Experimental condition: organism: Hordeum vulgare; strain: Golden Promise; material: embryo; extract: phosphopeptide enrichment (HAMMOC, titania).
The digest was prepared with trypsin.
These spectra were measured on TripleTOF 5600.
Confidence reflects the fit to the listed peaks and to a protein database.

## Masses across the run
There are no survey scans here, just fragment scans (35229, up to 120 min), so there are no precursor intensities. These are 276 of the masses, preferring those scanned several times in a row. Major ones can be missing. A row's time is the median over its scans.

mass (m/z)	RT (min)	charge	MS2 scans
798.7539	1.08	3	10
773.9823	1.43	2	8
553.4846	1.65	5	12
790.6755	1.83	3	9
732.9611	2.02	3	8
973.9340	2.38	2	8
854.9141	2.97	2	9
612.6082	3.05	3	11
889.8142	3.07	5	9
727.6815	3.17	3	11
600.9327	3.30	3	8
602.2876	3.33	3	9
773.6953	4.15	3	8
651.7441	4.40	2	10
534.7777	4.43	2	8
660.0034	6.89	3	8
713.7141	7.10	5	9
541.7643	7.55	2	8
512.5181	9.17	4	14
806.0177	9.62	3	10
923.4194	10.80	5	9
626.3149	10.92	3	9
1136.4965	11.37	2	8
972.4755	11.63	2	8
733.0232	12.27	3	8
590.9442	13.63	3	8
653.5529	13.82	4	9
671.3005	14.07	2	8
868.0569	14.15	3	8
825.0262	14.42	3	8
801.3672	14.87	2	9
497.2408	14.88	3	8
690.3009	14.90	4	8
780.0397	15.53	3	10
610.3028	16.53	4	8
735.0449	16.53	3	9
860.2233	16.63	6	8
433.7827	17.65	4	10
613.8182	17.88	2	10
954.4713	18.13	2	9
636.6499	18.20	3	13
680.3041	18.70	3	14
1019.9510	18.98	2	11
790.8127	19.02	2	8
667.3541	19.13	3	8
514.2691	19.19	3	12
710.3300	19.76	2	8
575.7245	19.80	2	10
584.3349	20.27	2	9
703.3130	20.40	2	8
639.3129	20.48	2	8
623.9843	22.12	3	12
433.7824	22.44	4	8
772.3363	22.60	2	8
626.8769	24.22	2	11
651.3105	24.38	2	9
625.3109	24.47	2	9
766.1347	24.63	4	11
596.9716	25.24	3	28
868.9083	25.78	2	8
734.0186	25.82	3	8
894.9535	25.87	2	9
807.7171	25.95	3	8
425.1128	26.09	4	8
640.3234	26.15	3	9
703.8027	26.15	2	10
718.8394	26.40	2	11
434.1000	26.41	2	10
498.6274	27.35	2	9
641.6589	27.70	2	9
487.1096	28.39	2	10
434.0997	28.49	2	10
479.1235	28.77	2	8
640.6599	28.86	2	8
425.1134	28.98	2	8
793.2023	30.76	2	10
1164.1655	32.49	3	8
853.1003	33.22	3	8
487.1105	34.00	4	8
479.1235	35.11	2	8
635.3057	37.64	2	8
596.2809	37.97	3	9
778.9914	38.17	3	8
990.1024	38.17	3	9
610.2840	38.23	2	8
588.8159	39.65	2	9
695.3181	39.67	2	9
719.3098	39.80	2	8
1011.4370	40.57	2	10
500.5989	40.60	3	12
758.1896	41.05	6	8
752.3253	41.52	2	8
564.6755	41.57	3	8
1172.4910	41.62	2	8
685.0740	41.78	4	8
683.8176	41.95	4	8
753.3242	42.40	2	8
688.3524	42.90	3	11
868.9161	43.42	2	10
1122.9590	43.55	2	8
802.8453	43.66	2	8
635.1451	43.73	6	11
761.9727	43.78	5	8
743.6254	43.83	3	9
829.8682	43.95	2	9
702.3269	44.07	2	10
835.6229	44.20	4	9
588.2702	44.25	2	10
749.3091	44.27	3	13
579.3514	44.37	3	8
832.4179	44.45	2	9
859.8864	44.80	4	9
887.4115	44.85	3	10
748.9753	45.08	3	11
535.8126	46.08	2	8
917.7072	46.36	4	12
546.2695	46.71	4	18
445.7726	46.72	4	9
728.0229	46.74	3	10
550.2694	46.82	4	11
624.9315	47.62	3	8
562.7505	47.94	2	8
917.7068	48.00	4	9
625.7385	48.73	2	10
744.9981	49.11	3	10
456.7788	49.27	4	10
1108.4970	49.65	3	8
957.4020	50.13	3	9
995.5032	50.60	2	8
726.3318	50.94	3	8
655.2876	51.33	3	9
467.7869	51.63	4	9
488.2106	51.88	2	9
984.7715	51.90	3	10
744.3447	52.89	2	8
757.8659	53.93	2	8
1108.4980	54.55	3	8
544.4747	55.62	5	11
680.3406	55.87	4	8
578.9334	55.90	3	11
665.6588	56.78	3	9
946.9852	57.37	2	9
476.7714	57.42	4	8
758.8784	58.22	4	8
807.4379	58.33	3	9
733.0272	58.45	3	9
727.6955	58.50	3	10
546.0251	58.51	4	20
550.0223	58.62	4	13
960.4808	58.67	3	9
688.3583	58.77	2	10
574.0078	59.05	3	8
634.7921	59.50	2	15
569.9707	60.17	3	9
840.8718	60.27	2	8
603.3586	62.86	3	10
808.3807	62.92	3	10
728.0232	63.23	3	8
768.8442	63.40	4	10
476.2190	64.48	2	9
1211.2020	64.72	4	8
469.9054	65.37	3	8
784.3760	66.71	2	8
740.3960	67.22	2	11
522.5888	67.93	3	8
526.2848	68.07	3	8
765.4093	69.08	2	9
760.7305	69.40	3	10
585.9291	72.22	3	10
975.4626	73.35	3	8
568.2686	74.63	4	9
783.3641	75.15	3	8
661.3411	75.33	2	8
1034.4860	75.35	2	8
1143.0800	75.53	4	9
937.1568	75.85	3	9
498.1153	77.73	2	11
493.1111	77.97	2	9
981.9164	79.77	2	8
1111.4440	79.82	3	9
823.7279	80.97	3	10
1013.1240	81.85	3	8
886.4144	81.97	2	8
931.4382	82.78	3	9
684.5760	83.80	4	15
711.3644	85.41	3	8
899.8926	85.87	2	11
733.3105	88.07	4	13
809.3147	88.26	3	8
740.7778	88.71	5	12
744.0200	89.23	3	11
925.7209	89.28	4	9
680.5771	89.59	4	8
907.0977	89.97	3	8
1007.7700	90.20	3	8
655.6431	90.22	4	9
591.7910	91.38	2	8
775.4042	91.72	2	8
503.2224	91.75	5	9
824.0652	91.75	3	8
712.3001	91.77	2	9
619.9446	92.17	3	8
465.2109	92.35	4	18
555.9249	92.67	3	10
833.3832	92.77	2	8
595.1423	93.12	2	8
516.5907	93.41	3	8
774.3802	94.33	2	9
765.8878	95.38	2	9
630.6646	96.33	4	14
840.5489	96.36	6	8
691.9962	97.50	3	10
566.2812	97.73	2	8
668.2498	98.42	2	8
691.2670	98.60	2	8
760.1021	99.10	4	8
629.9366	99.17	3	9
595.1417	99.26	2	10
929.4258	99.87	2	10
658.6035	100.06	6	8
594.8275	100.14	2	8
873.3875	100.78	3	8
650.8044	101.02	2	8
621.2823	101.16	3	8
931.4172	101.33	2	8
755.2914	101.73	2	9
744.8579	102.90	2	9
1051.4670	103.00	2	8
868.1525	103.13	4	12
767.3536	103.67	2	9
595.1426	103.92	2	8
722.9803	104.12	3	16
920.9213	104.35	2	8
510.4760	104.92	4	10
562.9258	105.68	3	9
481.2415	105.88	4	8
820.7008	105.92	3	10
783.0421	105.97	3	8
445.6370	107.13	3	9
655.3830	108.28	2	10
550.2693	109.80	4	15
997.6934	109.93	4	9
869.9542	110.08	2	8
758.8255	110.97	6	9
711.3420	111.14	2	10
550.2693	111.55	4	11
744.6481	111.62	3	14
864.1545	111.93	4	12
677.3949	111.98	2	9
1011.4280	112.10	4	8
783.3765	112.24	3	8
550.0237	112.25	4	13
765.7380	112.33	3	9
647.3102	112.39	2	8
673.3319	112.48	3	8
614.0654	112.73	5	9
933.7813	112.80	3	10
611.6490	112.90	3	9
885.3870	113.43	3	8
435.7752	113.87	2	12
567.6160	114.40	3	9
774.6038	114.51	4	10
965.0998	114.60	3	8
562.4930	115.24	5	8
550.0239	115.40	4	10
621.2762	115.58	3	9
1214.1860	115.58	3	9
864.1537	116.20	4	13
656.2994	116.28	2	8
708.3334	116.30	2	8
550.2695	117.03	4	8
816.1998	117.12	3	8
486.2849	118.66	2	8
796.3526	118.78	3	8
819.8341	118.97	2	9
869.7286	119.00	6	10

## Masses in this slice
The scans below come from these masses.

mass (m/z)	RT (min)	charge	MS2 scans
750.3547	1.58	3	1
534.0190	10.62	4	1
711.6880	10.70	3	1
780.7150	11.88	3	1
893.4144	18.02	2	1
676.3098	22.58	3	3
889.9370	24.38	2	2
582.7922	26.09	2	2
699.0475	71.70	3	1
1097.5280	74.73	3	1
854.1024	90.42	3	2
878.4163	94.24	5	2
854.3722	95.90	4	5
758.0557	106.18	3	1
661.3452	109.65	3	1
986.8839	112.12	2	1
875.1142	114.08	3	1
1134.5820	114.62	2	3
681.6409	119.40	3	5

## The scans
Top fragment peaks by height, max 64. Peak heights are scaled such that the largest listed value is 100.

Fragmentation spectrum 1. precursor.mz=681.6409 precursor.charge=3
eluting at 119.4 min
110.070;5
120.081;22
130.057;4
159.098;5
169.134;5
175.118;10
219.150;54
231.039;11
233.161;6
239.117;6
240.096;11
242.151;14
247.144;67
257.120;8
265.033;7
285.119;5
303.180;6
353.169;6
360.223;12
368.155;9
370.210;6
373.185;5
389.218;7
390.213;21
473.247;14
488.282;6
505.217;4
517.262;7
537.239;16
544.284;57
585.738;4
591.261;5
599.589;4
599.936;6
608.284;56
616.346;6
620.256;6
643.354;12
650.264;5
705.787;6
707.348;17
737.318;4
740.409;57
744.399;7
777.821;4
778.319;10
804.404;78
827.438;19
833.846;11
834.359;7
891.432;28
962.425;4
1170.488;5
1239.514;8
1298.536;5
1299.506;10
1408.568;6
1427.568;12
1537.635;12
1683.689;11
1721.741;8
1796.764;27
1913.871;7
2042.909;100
Possible peptides:
1. VFLQQQC(+305.07)SPVAM(+15.99)SQR (good, 90%)
Peak identities: 175.118 is y1, 303.180 is y2, 390.213 is y3, 537.239 is y4, 608.284 is y5, 707.348 is y6, 804.404 is y7, 891.432 is y8, 1299.506 is y9, 650.264 is y9(2+), 1427.568 is y10, 778.319 is y11(2+), 1683.689 is y12, 1796.764 is y13, 247.144 is b2, 360.223 is b3, 488.282 is b4, 616.346 is b5, 744.399 is b6, 1239.514 is b8, 373.185 is y3-17, 473.247 is y4-64, 544.284 is y5-64, 591.261 is y5-17, 643.354 is y6-64, 827.438 is y8-64, 705.787 is y10-17(2+), 1537.635 is y11-18, 833.846 is y12-17(2+), 219.150 is a2, 2042.909 is p, 242.151 is LQ internal, 370.210 is LQQ internal, 389.218 is FLQ internal, 120.081 is imm(F)

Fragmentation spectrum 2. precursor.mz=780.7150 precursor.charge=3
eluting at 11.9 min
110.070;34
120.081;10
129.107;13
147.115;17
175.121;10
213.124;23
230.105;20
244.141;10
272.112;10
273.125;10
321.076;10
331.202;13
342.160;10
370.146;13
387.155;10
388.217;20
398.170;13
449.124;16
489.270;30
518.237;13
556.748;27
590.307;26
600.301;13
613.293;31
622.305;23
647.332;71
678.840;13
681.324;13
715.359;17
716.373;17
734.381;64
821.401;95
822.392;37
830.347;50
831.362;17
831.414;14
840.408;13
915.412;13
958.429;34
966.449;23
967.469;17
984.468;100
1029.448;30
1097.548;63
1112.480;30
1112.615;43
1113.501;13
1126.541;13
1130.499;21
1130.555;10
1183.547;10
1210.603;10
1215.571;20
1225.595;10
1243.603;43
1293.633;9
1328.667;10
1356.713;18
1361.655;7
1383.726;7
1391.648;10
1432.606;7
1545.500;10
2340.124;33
Possible peptides:
1. DRVTQDDQATLLYSSGTTGPSK (firm, 99%)
Peak identities: 147.115 is y1, 331.202 is y3, 388.217 is y4, 489.270 is y5, 590.307 is y6, 647.332 is y7, 734.381 is y8, 821.401 is y9, 984.468 is y10, 1097.548 is y11, 600.301 is b5, 830.347 is b7, 958.429 is b8, 1029.448 is b9, 1130.499 is b10, 1243.603 is b11, 622.305 is b11(2+), 678.840 is b12(2+), 966.449 is y10-18, 1112.480 is b10-18, 1113.501 is b10-17, 556.748 is b10-18(2+), 1225.595 is b11-18, 613.293 is b11-18(2+), 244.141 is a2, 2340.124 is p

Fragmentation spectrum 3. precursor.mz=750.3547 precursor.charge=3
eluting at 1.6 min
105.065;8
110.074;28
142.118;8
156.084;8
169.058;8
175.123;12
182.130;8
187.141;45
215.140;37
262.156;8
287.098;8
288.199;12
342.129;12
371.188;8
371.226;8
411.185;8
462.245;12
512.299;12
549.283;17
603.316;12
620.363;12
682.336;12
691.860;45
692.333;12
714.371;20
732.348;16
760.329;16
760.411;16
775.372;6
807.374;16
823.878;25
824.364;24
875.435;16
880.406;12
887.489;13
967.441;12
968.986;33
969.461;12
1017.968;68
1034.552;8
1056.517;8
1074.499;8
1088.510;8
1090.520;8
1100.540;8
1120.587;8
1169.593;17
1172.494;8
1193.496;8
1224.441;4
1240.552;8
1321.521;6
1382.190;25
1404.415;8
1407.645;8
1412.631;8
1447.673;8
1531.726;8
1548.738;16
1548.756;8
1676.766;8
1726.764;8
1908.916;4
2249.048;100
Possible peptides:
1. TITSSLGAGSSS(+79.97)SRYPVEQNK (speculative, 30%)
2. TITSSLGAGS(+79.97)SSSRYPVEQNK (speculative, 30%)
3. TITSSLGAGSS(+79.97)SSRYPVEQNK (speculative, 25%)
4. something unlisted (speculative, 15%)
Localization is not certain.
Peak identities for the first candidate: 714.371 is y6, 1120.587 is y9, 823.878 is y15(2+), 880.406 is y16(2+), 967.441 is y18(2+), 1017.968 is y19(2+), 1074.499 is y20(2+), 215.140 is b2, 875.435 is b10, 682.336 is y12-98(2+), 1548.738 is y15-98, 968.986 is y19-98(2+), 187.141 is a2, 288.199 is a3, 2249.048 is p

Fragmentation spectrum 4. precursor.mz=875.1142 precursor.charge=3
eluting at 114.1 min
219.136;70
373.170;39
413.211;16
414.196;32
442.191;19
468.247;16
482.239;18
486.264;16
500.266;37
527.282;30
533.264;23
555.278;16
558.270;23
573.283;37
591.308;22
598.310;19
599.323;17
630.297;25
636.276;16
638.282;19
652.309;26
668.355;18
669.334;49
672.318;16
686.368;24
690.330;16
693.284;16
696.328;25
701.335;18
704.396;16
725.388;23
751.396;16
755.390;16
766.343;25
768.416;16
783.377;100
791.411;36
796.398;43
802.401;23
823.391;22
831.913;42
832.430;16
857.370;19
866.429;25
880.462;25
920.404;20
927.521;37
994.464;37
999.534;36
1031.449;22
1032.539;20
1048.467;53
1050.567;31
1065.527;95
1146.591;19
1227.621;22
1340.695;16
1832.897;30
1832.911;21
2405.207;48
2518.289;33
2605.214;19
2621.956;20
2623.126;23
Possible peptides:
1. NVAQQQNPNAPTSQLAGLSLSDGIIS (good, 90%)
Peak identities: 219.136 is y2, 591.308 is y6, 704.396 is y7, 791.411 is y8, 1032.539 is y11, 413.211 is b4, 669.334 is b6, 783.377 is b7, 994.464 is b9, 1065.527 is b10, 1832.911 is b18, 2405.207 is b24, 2518.289 is b25, 486.264 is y5-18, 573.283 is y6-18, 686.368 is y7-18, 652.309 is b6-17, 766.343 is b7-17, 1048.467 is b10-17, 373.170 is LSDG internal, 414.196 is PTSQ internal, 527.282 is PTSQL internal

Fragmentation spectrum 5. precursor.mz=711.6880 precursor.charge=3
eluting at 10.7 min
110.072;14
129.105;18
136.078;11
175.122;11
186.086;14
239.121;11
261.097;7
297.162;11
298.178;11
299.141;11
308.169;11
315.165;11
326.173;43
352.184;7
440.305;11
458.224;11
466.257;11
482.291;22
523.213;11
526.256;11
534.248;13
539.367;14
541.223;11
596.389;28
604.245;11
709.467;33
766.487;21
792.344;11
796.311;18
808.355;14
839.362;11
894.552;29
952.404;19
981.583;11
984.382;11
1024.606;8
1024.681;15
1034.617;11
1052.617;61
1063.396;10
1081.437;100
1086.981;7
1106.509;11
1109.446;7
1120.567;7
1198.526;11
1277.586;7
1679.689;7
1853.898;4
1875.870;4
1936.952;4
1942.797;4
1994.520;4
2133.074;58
Possible peptides:
1. RVALVGLGQSAPSTAAAC(+305.07)R (fair, 75%)
2. something unlisted (speculative, 25%)
Peak identities: 175.122 is y1, 796.311 is y5, 984.382 is y7, 1081.437 is y8, 541.223 is y8(2+), 440.305 is b4, 539.367 is b5, 596.389 is b6, 709.467 is b7, 766.487 is b8, 894.552 is b9, 981.583 is b10, 1052.617 is b11, 482.291 is b10-18(2+), 1034.617 is b11-18, 186.086 is GQ internal, 315.165 is TAAA internal

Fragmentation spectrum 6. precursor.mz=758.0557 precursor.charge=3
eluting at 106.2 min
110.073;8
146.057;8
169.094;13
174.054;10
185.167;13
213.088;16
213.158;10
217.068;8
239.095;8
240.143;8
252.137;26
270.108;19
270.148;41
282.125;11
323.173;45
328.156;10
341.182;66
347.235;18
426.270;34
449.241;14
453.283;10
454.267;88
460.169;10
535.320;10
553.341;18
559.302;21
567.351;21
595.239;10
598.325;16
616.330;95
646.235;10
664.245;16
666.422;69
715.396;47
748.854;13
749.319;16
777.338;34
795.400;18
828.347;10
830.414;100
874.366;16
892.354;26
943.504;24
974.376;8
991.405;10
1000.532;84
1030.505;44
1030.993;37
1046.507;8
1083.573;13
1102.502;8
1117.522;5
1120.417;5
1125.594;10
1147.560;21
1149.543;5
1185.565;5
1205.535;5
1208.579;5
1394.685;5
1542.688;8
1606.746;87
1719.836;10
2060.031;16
Possible peptides:
1. IVPATAIPDGW(+3.99)M(+15.99)GLDVGPDSIK (good, 85%)
2. something unlisted (speculative, 15%)
Peak identities: 347.235 is y3, 559.302 is y5, 616.330 is y6, 715.396 is y7, 830.414 is y8, 943.504 is y9, 1000.532 is y10, 1147.560 is y11, 1394.685 is y13, 1606.746 is y15, 1719.836 is y16, 2060.031 is y20, 1030.505 is y20(2+), 213.158 is b2, 553.341 is b6, 666.422 is b7, 1125.594 is b11, 598.325 is y6-18, 1083.573 is y11-64, 535.320 is b6-18, 185.167 is a2, 213.088 is PD internal, 270.108 is PDG internal, 270.148 is PAT internal, 341.182 is PATA internal, 454.267 is PATAI internal

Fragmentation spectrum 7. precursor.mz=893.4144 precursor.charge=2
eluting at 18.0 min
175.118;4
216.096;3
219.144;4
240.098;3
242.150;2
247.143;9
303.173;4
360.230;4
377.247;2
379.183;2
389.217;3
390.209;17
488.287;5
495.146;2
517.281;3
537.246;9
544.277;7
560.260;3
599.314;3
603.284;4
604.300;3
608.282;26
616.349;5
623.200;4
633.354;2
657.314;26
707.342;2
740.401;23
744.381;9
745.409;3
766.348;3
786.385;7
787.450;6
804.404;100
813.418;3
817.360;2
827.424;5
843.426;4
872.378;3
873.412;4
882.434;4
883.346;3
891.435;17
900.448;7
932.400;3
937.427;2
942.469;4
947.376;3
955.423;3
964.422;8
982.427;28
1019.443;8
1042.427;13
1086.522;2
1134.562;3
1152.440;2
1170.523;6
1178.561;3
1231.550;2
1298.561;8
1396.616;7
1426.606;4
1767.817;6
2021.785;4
Compared with scan 1, the neutral mass is about 257.09 Da lighter. Recurring here: scan 1's y1, y2, y3, y4, y5, y6, y7 and y8. Moved by the same mass: scan 1's b8 to 982.427, y9 to 1042.427, y12 to 1426.606.
Possible peptides:
1. VFLQQQC(+47.98)SPVAM(+15.99)SQR (good, 90%)
Peak identities: 175.118 is y1, 303.173 is y2, 390.209 is y3, 537.246 is y4, 608.282 is y5, 707.342 is y6, 804.404 is y7, 891.435 is y8, 1042.427 is y9, 1298.561 is y11, 1426.606 is y12, 247.143 is b2, 360.230 is b3, 488.287 is b4, 616.349 is b5, 982.427 is b8, 1178.561 is b10, 1396.616 is b12, 740.401 is y7-64, 786.385 is y7-18, 873.412 is y8-18, 599.314 is b5-17, 964.422 is b8-18, 216.096 is SQ internal, 242.150 is LQ internal, 389.217 is FLQ internal

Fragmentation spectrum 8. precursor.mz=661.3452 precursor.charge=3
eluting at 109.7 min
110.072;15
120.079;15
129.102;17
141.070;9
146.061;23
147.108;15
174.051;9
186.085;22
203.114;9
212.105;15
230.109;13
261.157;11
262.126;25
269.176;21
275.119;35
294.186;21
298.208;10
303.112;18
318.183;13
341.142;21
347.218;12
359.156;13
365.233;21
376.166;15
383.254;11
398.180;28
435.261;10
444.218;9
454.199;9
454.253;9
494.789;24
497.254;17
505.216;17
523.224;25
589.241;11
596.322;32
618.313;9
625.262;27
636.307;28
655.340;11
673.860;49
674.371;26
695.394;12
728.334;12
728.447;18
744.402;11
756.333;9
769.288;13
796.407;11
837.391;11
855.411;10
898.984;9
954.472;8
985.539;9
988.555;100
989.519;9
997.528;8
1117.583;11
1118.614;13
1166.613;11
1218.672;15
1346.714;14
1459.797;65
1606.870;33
Possible peptides:
1. GGAW(+3.99)FLGATEPYHVVVFK (good, 90%)
Peak identities: 294.186 is y2, 728.447 is y6, 988.555 is y8, 494.789 is y8(2+), 1117.583 is y9, 1218.672 is y10, 1346.714 is y12, 673.860 is y12(2+), 1459.797 is y13, 1606.870 is y14, 898.984 is y15(2+), 186.085 is b3, 376.166 is b4, 523.224 is b5, 636.307 is b6, 129.102 is y1-18, 954.472 is y17-17(2+), 505.216 is b5-18, 618.313 is b6-18, 655.340 is p-18(3+), 318.183 is FLG internal, 359.156 is GATE internal, 497.254 is PYHV internal, 596.322 is PYHVV internal, 110.072 is imm(H), 120.079 is imm(F)

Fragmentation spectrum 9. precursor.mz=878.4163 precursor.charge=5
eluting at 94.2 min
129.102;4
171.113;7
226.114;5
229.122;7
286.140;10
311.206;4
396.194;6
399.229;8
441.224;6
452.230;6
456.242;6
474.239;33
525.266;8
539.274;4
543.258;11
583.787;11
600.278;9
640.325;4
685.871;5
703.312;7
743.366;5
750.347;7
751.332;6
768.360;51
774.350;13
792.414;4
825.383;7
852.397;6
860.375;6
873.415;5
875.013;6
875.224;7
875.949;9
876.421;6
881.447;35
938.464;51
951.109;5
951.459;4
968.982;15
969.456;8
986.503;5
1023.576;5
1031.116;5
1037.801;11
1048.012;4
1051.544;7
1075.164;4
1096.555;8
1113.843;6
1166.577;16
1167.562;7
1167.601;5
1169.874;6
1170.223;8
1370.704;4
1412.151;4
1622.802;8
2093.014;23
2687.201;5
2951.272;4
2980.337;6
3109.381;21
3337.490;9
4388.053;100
Possible peptides:
1. GGNKGEGPAIGIDLGTTYSC(+305.07)VGVWQHDRVEIVANDQGNR (good, 85%)
2. something unlisted (speculative, 15%)
Peak identities: 474.239 is y4, 703.312 is y6, 774.350 is y7, 873.415 is y8, 986.503 is y9, 1370.704 is y12, 685.871 is y12(2+), 743.366 is y13(2+), 1622.802 is y14, 875.949 is y15(2+), 968.982 is y16(2+), 2093.014 is y18, 1096.555 is y19(2+), 2687.201 is y21, 2951.272 is y23, 3109.381 is y25, 3337.490 is y27, 1169.874 is y29(3+), 543.258 is b6, 600.278 is b7, 768.360 is b9, 881.447 is b10, 441.224 is b10(2+), 938.464 is b11, 1051.544 is b12, 1166.577 is b13, 583.787 is b13(2+), 640.325 is b14(2+), 969.456 is y9-17, 396.194 is b5-18, 750.347 is b9-18, 751.332 is b9-17, 875.013 is p-17(5+), 4388.053 is p, 171.113 is IG internal, 286.140 is GID internal

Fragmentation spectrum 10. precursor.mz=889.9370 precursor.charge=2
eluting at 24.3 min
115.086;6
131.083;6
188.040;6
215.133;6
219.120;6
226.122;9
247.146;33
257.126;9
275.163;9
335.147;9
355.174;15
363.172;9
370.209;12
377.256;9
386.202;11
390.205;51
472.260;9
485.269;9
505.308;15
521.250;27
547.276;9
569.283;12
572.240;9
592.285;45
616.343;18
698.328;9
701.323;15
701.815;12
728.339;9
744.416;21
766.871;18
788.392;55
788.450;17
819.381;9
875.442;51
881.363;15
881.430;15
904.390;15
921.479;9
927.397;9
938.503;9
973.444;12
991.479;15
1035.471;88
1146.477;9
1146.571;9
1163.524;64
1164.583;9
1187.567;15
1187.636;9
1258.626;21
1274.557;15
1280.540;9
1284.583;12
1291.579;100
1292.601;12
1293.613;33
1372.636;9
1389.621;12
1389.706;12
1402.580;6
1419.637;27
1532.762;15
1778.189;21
Relative to scan 7, this peptide measures about 6.95 Da lighter. The peaks in common include that scan's b2, b5 and y3. Shifted by that mass: that scan's y9 to 1035.471, y11 to 1291.579, y12 to 1419.637.
Possible peptides:
1. VFLQQQC(+57.02)SPVAMSQR (firm, 99%)
Peak identities: 390.205 is y3, 521.250 is y4, 592.285 is y5, 875.442 is y8, 1035.471 is y9, 1163.524 is y10, 1291.579 is y11, 1419.637 is y12, 766.871 is y13(2+), 247.146 is b2, 616.343 is b5, 744.416 is b6, 991.479 is b8, 1187.567 is b10, 1258.626 is b11, 1274.557 is y11-17, 701.323 is y12-18(2+), 701.815 is y12-17(2+), 973.444 is b8-18, 1372.636 is b12-17, 881.430 is p-17(2+), 257.126 is QQ internal, 370.209 is LQQ internal

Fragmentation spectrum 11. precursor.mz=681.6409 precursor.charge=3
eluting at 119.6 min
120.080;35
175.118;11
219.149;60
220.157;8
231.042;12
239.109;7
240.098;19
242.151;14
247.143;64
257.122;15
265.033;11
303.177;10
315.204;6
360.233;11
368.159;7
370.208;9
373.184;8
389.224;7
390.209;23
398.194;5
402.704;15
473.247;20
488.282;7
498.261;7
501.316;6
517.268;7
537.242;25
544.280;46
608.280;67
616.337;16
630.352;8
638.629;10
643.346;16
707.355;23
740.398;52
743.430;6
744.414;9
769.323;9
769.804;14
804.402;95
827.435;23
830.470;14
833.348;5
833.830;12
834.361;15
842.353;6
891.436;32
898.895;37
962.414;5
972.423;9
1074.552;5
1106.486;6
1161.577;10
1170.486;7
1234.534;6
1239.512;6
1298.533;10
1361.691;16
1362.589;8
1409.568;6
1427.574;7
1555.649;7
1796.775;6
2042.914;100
The same precursor as scan 1 and at about the same time. Recurring here: scan 1's y3, y4, y5, y6, y7, y8, y10 and y13.
Possible peptides:
1. VFLQQQC(+305.07)SPVAM(+15.99)SQR (good, 90%)
Peak identities: 175.118 is y1, 303.177 is y2, 390.209 is y3, 537.242 is y4, 608.280 is y5, 707.355 is y6, 804.402 is y7, 402.704 is y7(2+), 891.436 is y8, 1427.574 is y10, 1555.649 is y11, 842.353 is y12(2+), 1796.775 is y13, 898.895 is y13(2+), 972.423 is y14(2+), 247.143 is b2, 360.233 is b3, 488.282 is b4, 616.337 is b5, 744.414 is b6, 1239.512 is b8, 373.184 is y3-17, 473.247 is y4-64, 544.280 is y5-64, 827.435 is y8-64, 1409.568 is y10-18, 769.323 is y11-18(2+), 769.804 is y11-17(2+), 833.348 is y12-18(2+), 833.830 is y12-17(2+), 219.149 is a2, 2042.914 is p, 242.151 is LQ internal, 257.122 is QQ internal, 370.208 is LQQ internal, 120.080 is imm(F)

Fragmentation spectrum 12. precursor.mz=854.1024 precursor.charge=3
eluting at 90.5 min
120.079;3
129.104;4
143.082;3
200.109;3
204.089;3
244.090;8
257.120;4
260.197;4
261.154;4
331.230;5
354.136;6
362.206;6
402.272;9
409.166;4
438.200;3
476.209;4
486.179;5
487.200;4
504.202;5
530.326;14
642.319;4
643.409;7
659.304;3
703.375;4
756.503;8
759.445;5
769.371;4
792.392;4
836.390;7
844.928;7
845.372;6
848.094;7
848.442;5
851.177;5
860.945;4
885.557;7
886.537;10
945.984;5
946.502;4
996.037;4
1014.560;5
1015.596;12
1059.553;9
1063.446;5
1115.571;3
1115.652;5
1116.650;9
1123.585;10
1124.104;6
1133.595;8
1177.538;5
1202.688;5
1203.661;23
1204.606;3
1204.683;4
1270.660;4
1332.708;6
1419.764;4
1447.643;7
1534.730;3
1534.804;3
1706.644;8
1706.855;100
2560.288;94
Possible peptides:
1. GDAAGAQVVAHELAHSWTGNLITNK (good, 90%)
Peak identities: 261.154 is y2, 362.206 is y3, 759.445 is y7, 1133.595 is y10, 1270.660 is y11, 860.945 is y15(2+), 945.984 is y17(2+), 1059.553 is y19(2+), 1123.585 is y21(2+), 244.090 is b3, 769.371 is b9, 129.104 is y1-18, 1115.571 is y10-18, 354.136 is b5-18, 848.094 is p-18(3+), 848.442 is p-17(3+), 2560.288 is p

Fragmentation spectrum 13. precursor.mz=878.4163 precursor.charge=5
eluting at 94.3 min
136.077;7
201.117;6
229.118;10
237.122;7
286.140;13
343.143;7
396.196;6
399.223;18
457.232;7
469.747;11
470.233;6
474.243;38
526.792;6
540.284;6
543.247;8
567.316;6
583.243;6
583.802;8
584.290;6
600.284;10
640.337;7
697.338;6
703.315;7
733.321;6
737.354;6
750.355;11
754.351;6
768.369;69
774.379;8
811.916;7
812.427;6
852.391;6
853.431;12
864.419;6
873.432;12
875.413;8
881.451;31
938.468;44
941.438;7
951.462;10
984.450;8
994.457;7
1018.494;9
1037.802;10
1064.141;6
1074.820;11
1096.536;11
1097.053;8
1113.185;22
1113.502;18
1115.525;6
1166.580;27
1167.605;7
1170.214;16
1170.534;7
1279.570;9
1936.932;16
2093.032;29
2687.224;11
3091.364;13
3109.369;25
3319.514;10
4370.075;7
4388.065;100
The same precursor as scan 9 and at about the same time. Recurring here: that scan's b14(2+), y4, y6, y8, y18, y19(2+), y21 and y25.
Possible peptides:
1. GGNKGEGPAIGIDLGTTYSC(+305.07)VGVWQHDRVEIVANDQGNR (fair, 80%)
2. something unlisted (speculative, 20%)
Peak identities: 474.243 is y4, 703.315 is y6, 873.432 is y8, 1115.525 is y10, 811.916 is y14(2+), 584.290 is y15(3+), 1936.932 is y16, 1018.494 is y17(2+), 2093.032 is y18, 1096.536 is y19(2+), 2687.224 is y21, 984.450 is y23(3+), 3109.369 is y25, 1074.820 is y26(3+), 1113.185 is y27(3+), 543.247 is b6, 600.284 is b7, 697.338 is b8, 768.369 is b9, 881.451 is b10, 938.468 is b11, 469.747 is b11(2+), 1166.580 is b13, 583.802 is b13(2+), 640.337 is b14(2+), 3091.364 is y25-18, 3319.514 is y27-18, 396.196 is b5-18, 583.243 is b7-17, 750.355 is b9-18, 864.419 is b10-17, 4388.065 is p, 229.118 is ID internal, 286.140 is GID internal, 399.223 is IGID internal, 567.316 is PAIGID internal, 136.077 is imm(Y)

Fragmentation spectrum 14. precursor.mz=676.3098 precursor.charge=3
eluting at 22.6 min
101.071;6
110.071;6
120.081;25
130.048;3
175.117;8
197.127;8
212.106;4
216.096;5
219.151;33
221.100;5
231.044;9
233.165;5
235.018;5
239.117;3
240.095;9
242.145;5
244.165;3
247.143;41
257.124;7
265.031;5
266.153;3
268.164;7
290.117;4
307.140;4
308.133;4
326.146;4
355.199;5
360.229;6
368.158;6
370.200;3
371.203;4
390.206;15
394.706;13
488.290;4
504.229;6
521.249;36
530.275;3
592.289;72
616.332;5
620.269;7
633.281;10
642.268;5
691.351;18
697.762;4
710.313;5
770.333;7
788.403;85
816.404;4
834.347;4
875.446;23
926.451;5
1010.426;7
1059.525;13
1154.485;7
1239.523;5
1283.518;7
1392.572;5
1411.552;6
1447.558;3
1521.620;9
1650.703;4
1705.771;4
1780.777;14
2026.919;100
Relative to scan 1, the neutral mass is about 15.99 Da lighter. Shared peaks include that scan's b2, b3, b4, b8, y1 and y3. Moved by the same mass: that scan's y4 to 521.249, y5 to 592.289, y6 to 691.351, y7 to 788.403, y8 to 875.446.
Possible peptides:
1. VFLQQQC(+305.07)SPVAMSQR (good, 90%)
Peak identities: 175.117 is y1, 390.206 is y3, 521.249 is y4, 592.289 is y5, 691.351 is y6, 788.403 is y7, 394.706 is y7(2+), 875.446 is y8, 1283.518 is y9, 642.268 is y9(2+), 1411.552 is y10, 770.333 is y11(2+), 834.347 is y12(2+), 1780.777 is y13, 247.143 is b2, 360.229 is b3, 488.290 is b4, 1239.523 is b8, 504.229 is y4-17, 1521.620 is y11-18, 219.151 is a2, 2026.919 is p, 197.127 is PV internal, 216.096 is SQ internal, 257.124 is QQ internal, 268.164 is PVA internal, 290.117 is AMS internal, 355.199 is SPVA internal, 101.071 is imm(Q), 120.081 is imm(F)

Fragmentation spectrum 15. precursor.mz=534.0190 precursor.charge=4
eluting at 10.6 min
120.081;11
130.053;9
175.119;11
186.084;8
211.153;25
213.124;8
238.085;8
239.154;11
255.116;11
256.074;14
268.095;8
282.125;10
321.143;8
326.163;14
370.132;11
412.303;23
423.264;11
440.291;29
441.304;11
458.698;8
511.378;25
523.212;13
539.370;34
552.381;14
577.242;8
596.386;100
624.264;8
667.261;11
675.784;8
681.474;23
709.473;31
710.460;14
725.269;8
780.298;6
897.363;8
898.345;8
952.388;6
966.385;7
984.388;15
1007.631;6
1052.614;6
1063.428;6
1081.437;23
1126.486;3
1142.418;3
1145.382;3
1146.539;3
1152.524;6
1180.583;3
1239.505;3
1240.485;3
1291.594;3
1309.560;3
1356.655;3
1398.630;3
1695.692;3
Possible peptides:
1. RVALVGLGQSAPSTAAAC(+305.07)R (good, 85%)
2. something unlisted (speculative, 15%)
Peak identities: 175.119 is y1, 725.269 is y4, 897.363 is y6, 984.388 is y7, 1081.437 is y8, 1239.505 is y10, 440.291 is b4, 539.370 is b5, 596.386 is b6, 709.473 is b7, 1052.614 is b11, 966.385 is y7-18, 1063.428 is y8-18, 675.784 is y11-17(2+), 239.154 is b2-17, 423.264 is b4-17, 412.303 is a4, 681.474 is a7

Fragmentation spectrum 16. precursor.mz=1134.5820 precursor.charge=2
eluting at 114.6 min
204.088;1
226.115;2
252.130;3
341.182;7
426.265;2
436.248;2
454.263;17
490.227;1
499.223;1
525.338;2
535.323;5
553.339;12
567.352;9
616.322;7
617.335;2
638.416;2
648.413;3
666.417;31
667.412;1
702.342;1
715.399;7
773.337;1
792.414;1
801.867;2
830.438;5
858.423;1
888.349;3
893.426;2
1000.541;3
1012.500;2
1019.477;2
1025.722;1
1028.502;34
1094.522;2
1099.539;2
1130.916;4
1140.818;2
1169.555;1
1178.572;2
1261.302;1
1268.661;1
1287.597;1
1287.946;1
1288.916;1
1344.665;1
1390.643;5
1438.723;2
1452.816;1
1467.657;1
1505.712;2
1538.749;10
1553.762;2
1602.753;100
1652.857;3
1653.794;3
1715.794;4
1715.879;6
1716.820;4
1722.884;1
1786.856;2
Relative to scan 6, the neutral mass is about 4.00 Da lighter. Recurring here: that scan's b6, b7, y6, y7 and y10. Shifted by that mass, divided by the ion's charge: scan 6's y15 to 1602.753, y20(2+) to 1028.502.
Possible peptides:
1. IVPATAIPDGWM(+15.99)GLDVGPDSIK (good, 90%)
Peak identities: 616.322 is y6, 715.399 is y7, 830.438 is y8, 1000.541 is y10, 1390.643 is y13, 1505.712 is y14, 1602.753 is y15, 801.867 is y15(2+), 858.423 is y16(2+), 1786.856 is y17, 1028.502 is y20(2+), 553.339 is b6, 666.417 is b7, 1438.723 is b14, 1553.762 is b15, 1652.857 is b16, 1538.749 is y15-64, 535.323 is b6-18, 648.413 is b7-18, 525.338 is a6, 341.182 is PATA internal, 454.263 is PATAI internal

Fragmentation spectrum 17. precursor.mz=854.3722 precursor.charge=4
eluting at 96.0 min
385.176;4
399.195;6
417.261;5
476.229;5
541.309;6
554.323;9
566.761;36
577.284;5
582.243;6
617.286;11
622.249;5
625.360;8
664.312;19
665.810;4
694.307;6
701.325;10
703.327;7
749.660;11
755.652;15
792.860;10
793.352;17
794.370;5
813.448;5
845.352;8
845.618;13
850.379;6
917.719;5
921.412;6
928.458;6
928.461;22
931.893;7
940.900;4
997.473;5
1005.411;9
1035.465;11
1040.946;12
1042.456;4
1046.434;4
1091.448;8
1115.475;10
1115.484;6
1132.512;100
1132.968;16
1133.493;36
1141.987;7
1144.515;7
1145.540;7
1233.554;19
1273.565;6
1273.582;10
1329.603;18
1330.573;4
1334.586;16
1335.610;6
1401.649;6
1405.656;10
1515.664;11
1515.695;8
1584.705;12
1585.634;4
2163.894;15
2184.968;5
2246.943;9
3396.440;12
Possible peptides:
1. RFLHASTDSEEGANS(+79.97)PTEATTPNQESTEEAK (firm, 98%)
Peak identities: 476.229 is y4, 577.284 is y5, 664.312 is y6, 793.352 is y7, 921.412 is y8, 1035.465 is y9, 1132.512 is y10, 566.761 is y10(2+), 1233.554 is y11, 617.286 is y11(2+), 1334.586 is y12, 1405.656 is y13, 703.327 is y13(2+), 417.261 is b3, 554.323 is b4, 625.360 is b5, 813.448 is b7, 928.461 is b8, 1273.582 is b11, 665.810 is b12(2+), 1401.649 is b13, 701.325 is b13(2+), 1515.695 is b14, 940.900 is b17(2+), 1005.411 is b18(2+), 1040.946 is b19(2+), 1091.448 is b20(2+), 1141.987 is b21(2+), 917.719 is b25(3+), 1115.484 is y10-17, 694.307 is y13-18(2+), 997.473 is b9-18, 1584.705 is b15-98, 792.860 is b15-98(2+), 931.893 is b17-18(2+), 2163.894 is b20-18, 1042.456 is b20-98(2+), 2184.968 is b21-98, 1132.968 is b21-18(2+)

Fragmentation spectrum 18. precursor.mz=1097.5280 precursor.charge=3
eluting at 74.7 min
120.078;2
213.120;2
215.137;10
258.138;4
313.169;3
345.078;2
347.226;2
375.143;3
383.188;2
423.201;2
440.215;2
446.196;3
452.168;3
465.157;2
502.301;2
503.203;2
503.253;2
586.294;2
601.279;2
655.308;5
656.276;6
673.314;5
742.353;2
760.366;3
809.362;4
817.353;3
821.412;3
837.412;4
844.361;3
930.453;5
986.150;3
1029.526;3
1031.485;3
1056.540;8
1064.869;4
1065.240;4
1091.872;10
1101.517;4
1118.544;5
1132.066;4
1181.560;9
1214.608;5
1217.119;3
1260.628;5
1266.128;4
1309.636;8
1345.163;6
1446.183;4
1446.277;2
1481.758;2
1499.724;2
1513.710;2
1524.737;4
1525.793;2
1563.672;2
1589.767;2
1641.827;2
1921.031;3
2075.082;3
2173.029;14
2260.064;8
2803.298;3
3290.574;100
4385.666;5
Possible peptides:
1. EISASNASGLTSPGPLS(+79.97)PSDKGTPLNDDLIEK (good, 85%)
2. something unlisted (speculative, 15%)
Peak identities: 1056.540 is y9, 1214.608 is y11, 1641.827 is y15, 821.412 is y15(2+), 2173.029 is y20, 2260.064 is y21, 1266.128 is y24(2+), 1309.636 is y25(2+), 1345.163 is y26(2+), 2803.298 is y27, 1524.737 is y30(2+), 673.314 is b7, 817.353 is b9, 930.453 is b10, 1031.485 is b11, 1118.544 is b12, 2075.082 is y20-98, 1132.066 is y22-98(2+), 1217.119 is y24-98(2+), 1260.628 is y25-98(2+), 383.188 is b4-18, 655.308 is b7-18, 656.276 is b7-17, 1101.517 is b12-17, 1499.724 is b30-17(2+), 215.137 is a2, 1064.869 is p-98(3+), 1091.872 is p-17(3+), 3290.574 is p, 440.215 is PLND internal

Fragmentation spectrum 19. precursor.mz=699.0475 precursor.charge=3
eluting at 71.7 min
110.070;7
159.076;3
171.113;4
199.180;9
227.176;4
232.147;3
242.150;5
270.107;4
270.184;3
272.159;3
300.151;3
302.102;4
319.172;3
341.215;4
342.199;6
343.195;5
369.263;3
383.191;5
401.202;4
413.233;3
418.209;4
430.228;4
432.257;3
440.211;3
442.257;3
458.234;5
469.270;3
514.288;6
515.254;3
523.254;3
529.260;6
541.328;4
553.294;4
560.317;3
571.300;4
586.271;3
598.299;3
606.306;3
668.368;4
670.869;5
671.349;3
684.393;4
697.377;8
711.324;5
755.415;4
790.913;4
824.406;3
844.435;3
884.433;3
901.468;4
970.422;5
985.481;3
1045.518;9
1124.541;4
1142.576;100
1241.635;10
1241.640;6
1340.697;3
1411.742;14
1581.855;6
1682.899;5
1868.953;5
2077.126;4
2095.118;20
Possible peptides:
1. LLDATGIAVVPGSGFHQISGR (firm, 99%)
Peak identities: 319.172 is y3, 432.257 is y4, 560.317 is y5, 697.377 is y6, 844.435 is y7, 901.468 is y8, 1045.518 is y10, 523.254 is y10(2+), 1142.576 is y11, 1241.640 is y12, 1340.697 is y13, 670.869 is y13(2+), 1411.742 is y14, 1581.855 is y16, 1682.899 is y17, 1868.953 is y19, 227.176 is b2, 342.199 is b3, 413.233 is b4, 514.288 is b5, 571.300 is b6, 684.393 is b7, 884.433 is y8-17, 1124.541 is y11-18, 553.294 is b6-18, 199.180 is a2, 2095.118 is p, 159.076 is TG internal, 171.113 is GI internal, 242.150 is QI internal, 272.159 is TGI internal, 343.195 is ATGI internal, 401.202 is LDAT internal, 110.070 is imm(H)

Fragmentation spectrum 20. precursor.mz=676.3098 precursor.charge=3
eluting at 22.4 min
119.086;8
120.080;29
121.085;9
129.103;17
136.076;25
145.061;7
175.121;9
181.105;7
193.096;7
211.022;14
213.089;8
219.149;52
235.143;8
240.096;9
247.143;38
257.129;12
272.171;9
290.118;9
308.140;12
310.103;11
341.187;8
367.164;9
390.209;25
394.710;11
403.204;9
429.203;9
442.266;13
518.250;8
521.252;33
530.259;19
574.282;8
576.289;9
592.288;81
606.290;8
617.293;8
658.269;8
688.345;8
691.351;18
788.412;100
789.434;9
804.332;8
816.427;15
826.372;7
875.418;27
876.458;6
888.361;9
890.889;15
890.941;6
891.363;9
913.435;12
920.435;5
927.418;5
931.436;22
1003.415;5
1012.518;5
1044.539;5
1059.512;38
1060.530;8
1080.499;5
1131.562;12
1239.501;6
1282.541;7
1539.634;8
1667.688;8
Same precursor as scan 14 and at about the same time. Recurring here: scan 14's b8, y1, y3, y4, y5, y6, y7 and y7(2+).
Possible peptides:
1. VFLQQQC(+305.07)SPVAMSQR (good, 85%)
2. something unlisted (speculative, 15%)
Peak identities: 175.121 is y1, 390.209 is y3, 521.252 is y4, 592.288 is y5, 691.351 is y6, 788.412 is y7, 394.710 is y7(2+), 1539.634 is y11, 1667.688 is y12, 890.889 is y13(2+), 247.143 is b2, 1239.501 is b8, 574.282 is y5-18, 219.149 is a2, 290.118 is AMS internal, 120.080 is imm(F)

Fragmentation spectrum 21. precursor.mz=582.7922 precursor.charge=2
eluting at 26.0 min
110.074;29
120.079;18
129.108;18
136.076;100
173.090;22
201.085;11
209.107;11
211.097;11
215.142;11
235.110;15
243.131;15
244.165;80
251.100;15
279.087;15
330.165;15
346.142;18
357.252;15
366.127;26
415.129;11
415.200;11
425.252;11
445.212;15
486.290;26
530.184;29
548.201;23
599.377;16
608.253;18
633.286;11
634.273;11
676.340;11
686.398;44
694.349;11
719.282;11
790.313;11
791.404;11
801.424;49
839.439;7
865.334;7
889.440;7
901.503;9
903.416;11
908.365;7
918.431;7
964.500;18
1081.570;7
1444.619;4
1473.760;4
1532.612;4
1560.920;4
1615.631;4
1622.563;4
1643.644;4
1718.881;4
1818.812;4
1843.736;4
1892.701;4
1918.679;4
Possible peptides:
1. EAYDSIEIPK (firm, 99%)
Peak identities: 244.165 is y2, 357.252 is y3, 486.290 is y4, 599.377 is y5, 686.398 is y6, 801.424 is y7, 964.500 is y8, 201.085 is b2, 346.142 is b3-18, 548.201 is b5-18, 790.313 is b7-18, 903.416 is b8-18, 173.090 is a2, 330.165 is SIE internal, 366.127 is YDS internal, 136.076 is imm(Y)

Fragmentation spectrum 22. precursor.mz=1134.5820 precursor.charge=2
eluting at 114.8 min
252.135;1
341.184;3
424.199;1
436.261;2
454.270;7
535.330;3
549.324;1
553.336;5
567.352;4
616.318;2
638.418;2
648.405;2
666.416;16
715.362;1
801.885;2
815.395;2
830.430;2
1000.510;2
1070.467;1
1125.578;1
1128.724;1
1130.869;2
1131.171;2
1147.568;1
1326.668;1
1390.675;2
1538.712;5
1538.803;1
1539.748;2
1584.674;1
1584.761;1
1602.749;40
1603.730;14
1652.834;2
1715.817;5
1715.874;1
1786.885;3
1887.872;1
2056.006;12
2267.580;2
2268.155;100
Same precursor as scan 16 and at about the same time. Shared peaks include that scan's b6, b7, b16, y6, y8, y15, y15(2+) and y17.
Possible peptides:
1. IVPATAIPDGWM(+15.99)GLDVGPDSIK (good, 90%)
Peak identities: 616.318 is y6, 830.430 is y8, 1147.568 is y11, 1390.675 is y13, 1602.749 is y15, 801.885 is y15(2+), 1715.817 is y16, 1786.885 is y17, 2056.006 is y20, 553.336 is b6, 666.416 is b7, 1652.834 is b16, 1326.668 is y13-64, 1584.761 is y15-18, 535.330 is b6-18, 648.405 is b7-18, 1125.578 is p-18(2+), 2268.155 is p, 341.184 is PATA internal, 454.270 is PATAI internal

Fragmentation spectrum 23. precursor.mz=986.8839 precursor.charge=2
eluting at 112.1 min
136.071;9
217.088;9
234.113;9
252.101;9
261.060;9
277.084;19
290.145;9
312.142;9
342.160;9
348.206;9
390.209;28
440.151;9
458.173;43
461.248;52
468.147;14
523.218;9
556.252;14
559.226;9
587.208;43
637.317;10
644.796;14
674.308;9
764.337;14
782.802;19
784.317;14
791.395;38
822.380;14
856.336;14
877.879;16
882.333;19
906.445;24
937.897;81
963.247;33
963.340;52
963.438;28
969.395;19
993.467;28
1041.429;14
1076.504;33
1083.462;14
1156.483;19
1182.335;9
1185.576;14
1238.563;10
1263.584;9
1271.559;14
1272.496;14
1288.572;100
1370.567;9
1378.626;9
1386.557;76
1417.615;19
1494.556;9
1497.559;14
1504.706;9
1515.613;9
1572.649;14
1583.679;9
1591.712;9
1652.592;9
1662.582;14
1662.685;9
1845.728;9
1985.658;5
Possible peptides:
1. FYM(+15.99)EPDT(+79.97)SDSGSVASGAR (good, 85%)
2. something unlisted (speculative, 15%)
Peak identities: 390.209 is y4, 461.248 is y5, 791.395 is y9, 906.445 is y10, 993.467 is y11, 1386.557 is y14, 1515.613 is y15, 458.173 is b3, 587.208 is b4, 1076.504 is y12-98, 1156.483 is y12-18, 1272.496 is y13-17, 1288.572 is y14-98, 644.796 is y14-98(2+), 1417.615 is y15-98, 1497.559 is y15-18, 523.218 is b4-64, 882.333 is b7-98, 1652.592 is b15-18, 559.226 is a4, 937.897 is p-98(2+), 277.084 is M(+15.99)E internal, 440.151 is YM(+15.99)E internal

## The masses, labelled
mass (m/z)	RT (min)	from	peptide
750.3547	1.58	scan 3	TITSSLGAGSSS(+79.97)SRYPVEQNK (site uncertain)
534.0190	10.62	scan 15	RVALVGLGQSAPSTAAAC(+305.07)R
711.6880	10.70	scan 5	RVALVGLGQSAPSTAAAC(+305.07)R (uncertain)
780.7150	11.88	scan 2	DRVTQDDQATLLYSSGTTGPSK
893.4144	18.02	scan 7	VFLQQQC(+47.98)SPVAM(+15.99)SQR
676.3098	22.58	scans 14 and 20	VFLQQQC(+305.07)SPVAMSQR
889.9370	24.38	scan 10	VFLQQQC(+57.02)SPVAMSQR
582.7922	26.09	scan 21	EAYDSIEIPK
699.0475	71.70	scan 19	LLDATGIAVVPGSGFHQISGR
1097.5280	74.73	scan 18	EISASNASGLTSPGPLS(+79.97)PSDKGTPLNDDLIEK
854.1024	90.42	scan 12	GDAAGAQVVAHELAHSWTGNLITNK
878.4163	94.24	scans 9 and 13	GGNKGEGPAIGIDLGTTYSC(+305.07)VGVWQHDRVEIVANDQGNR
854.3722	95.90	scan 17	RFLHASTDSEEGANS(+79.97)PTEATTPNQESTEEAK
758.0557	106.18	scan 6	IVPATAIPDGW(+3.99)M(+15.99)GLDVGPDSIK
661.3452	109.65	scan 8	GGAW(+3.99)FLGATEPYHVVVFK
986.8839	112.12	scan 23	FYM(+15.99)EPDT(+79.97)SDSGSVASGAR
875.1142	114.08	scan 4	NVAQQQNPNAPTSQLAGLSLSDGIIS
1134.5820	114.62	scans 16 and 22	IVPATAIPDGWM(+15.99)GLDVGPDSIK
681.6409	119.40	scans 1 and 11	VFLQQQC(+305.07)SPVAM(+15.99)SQR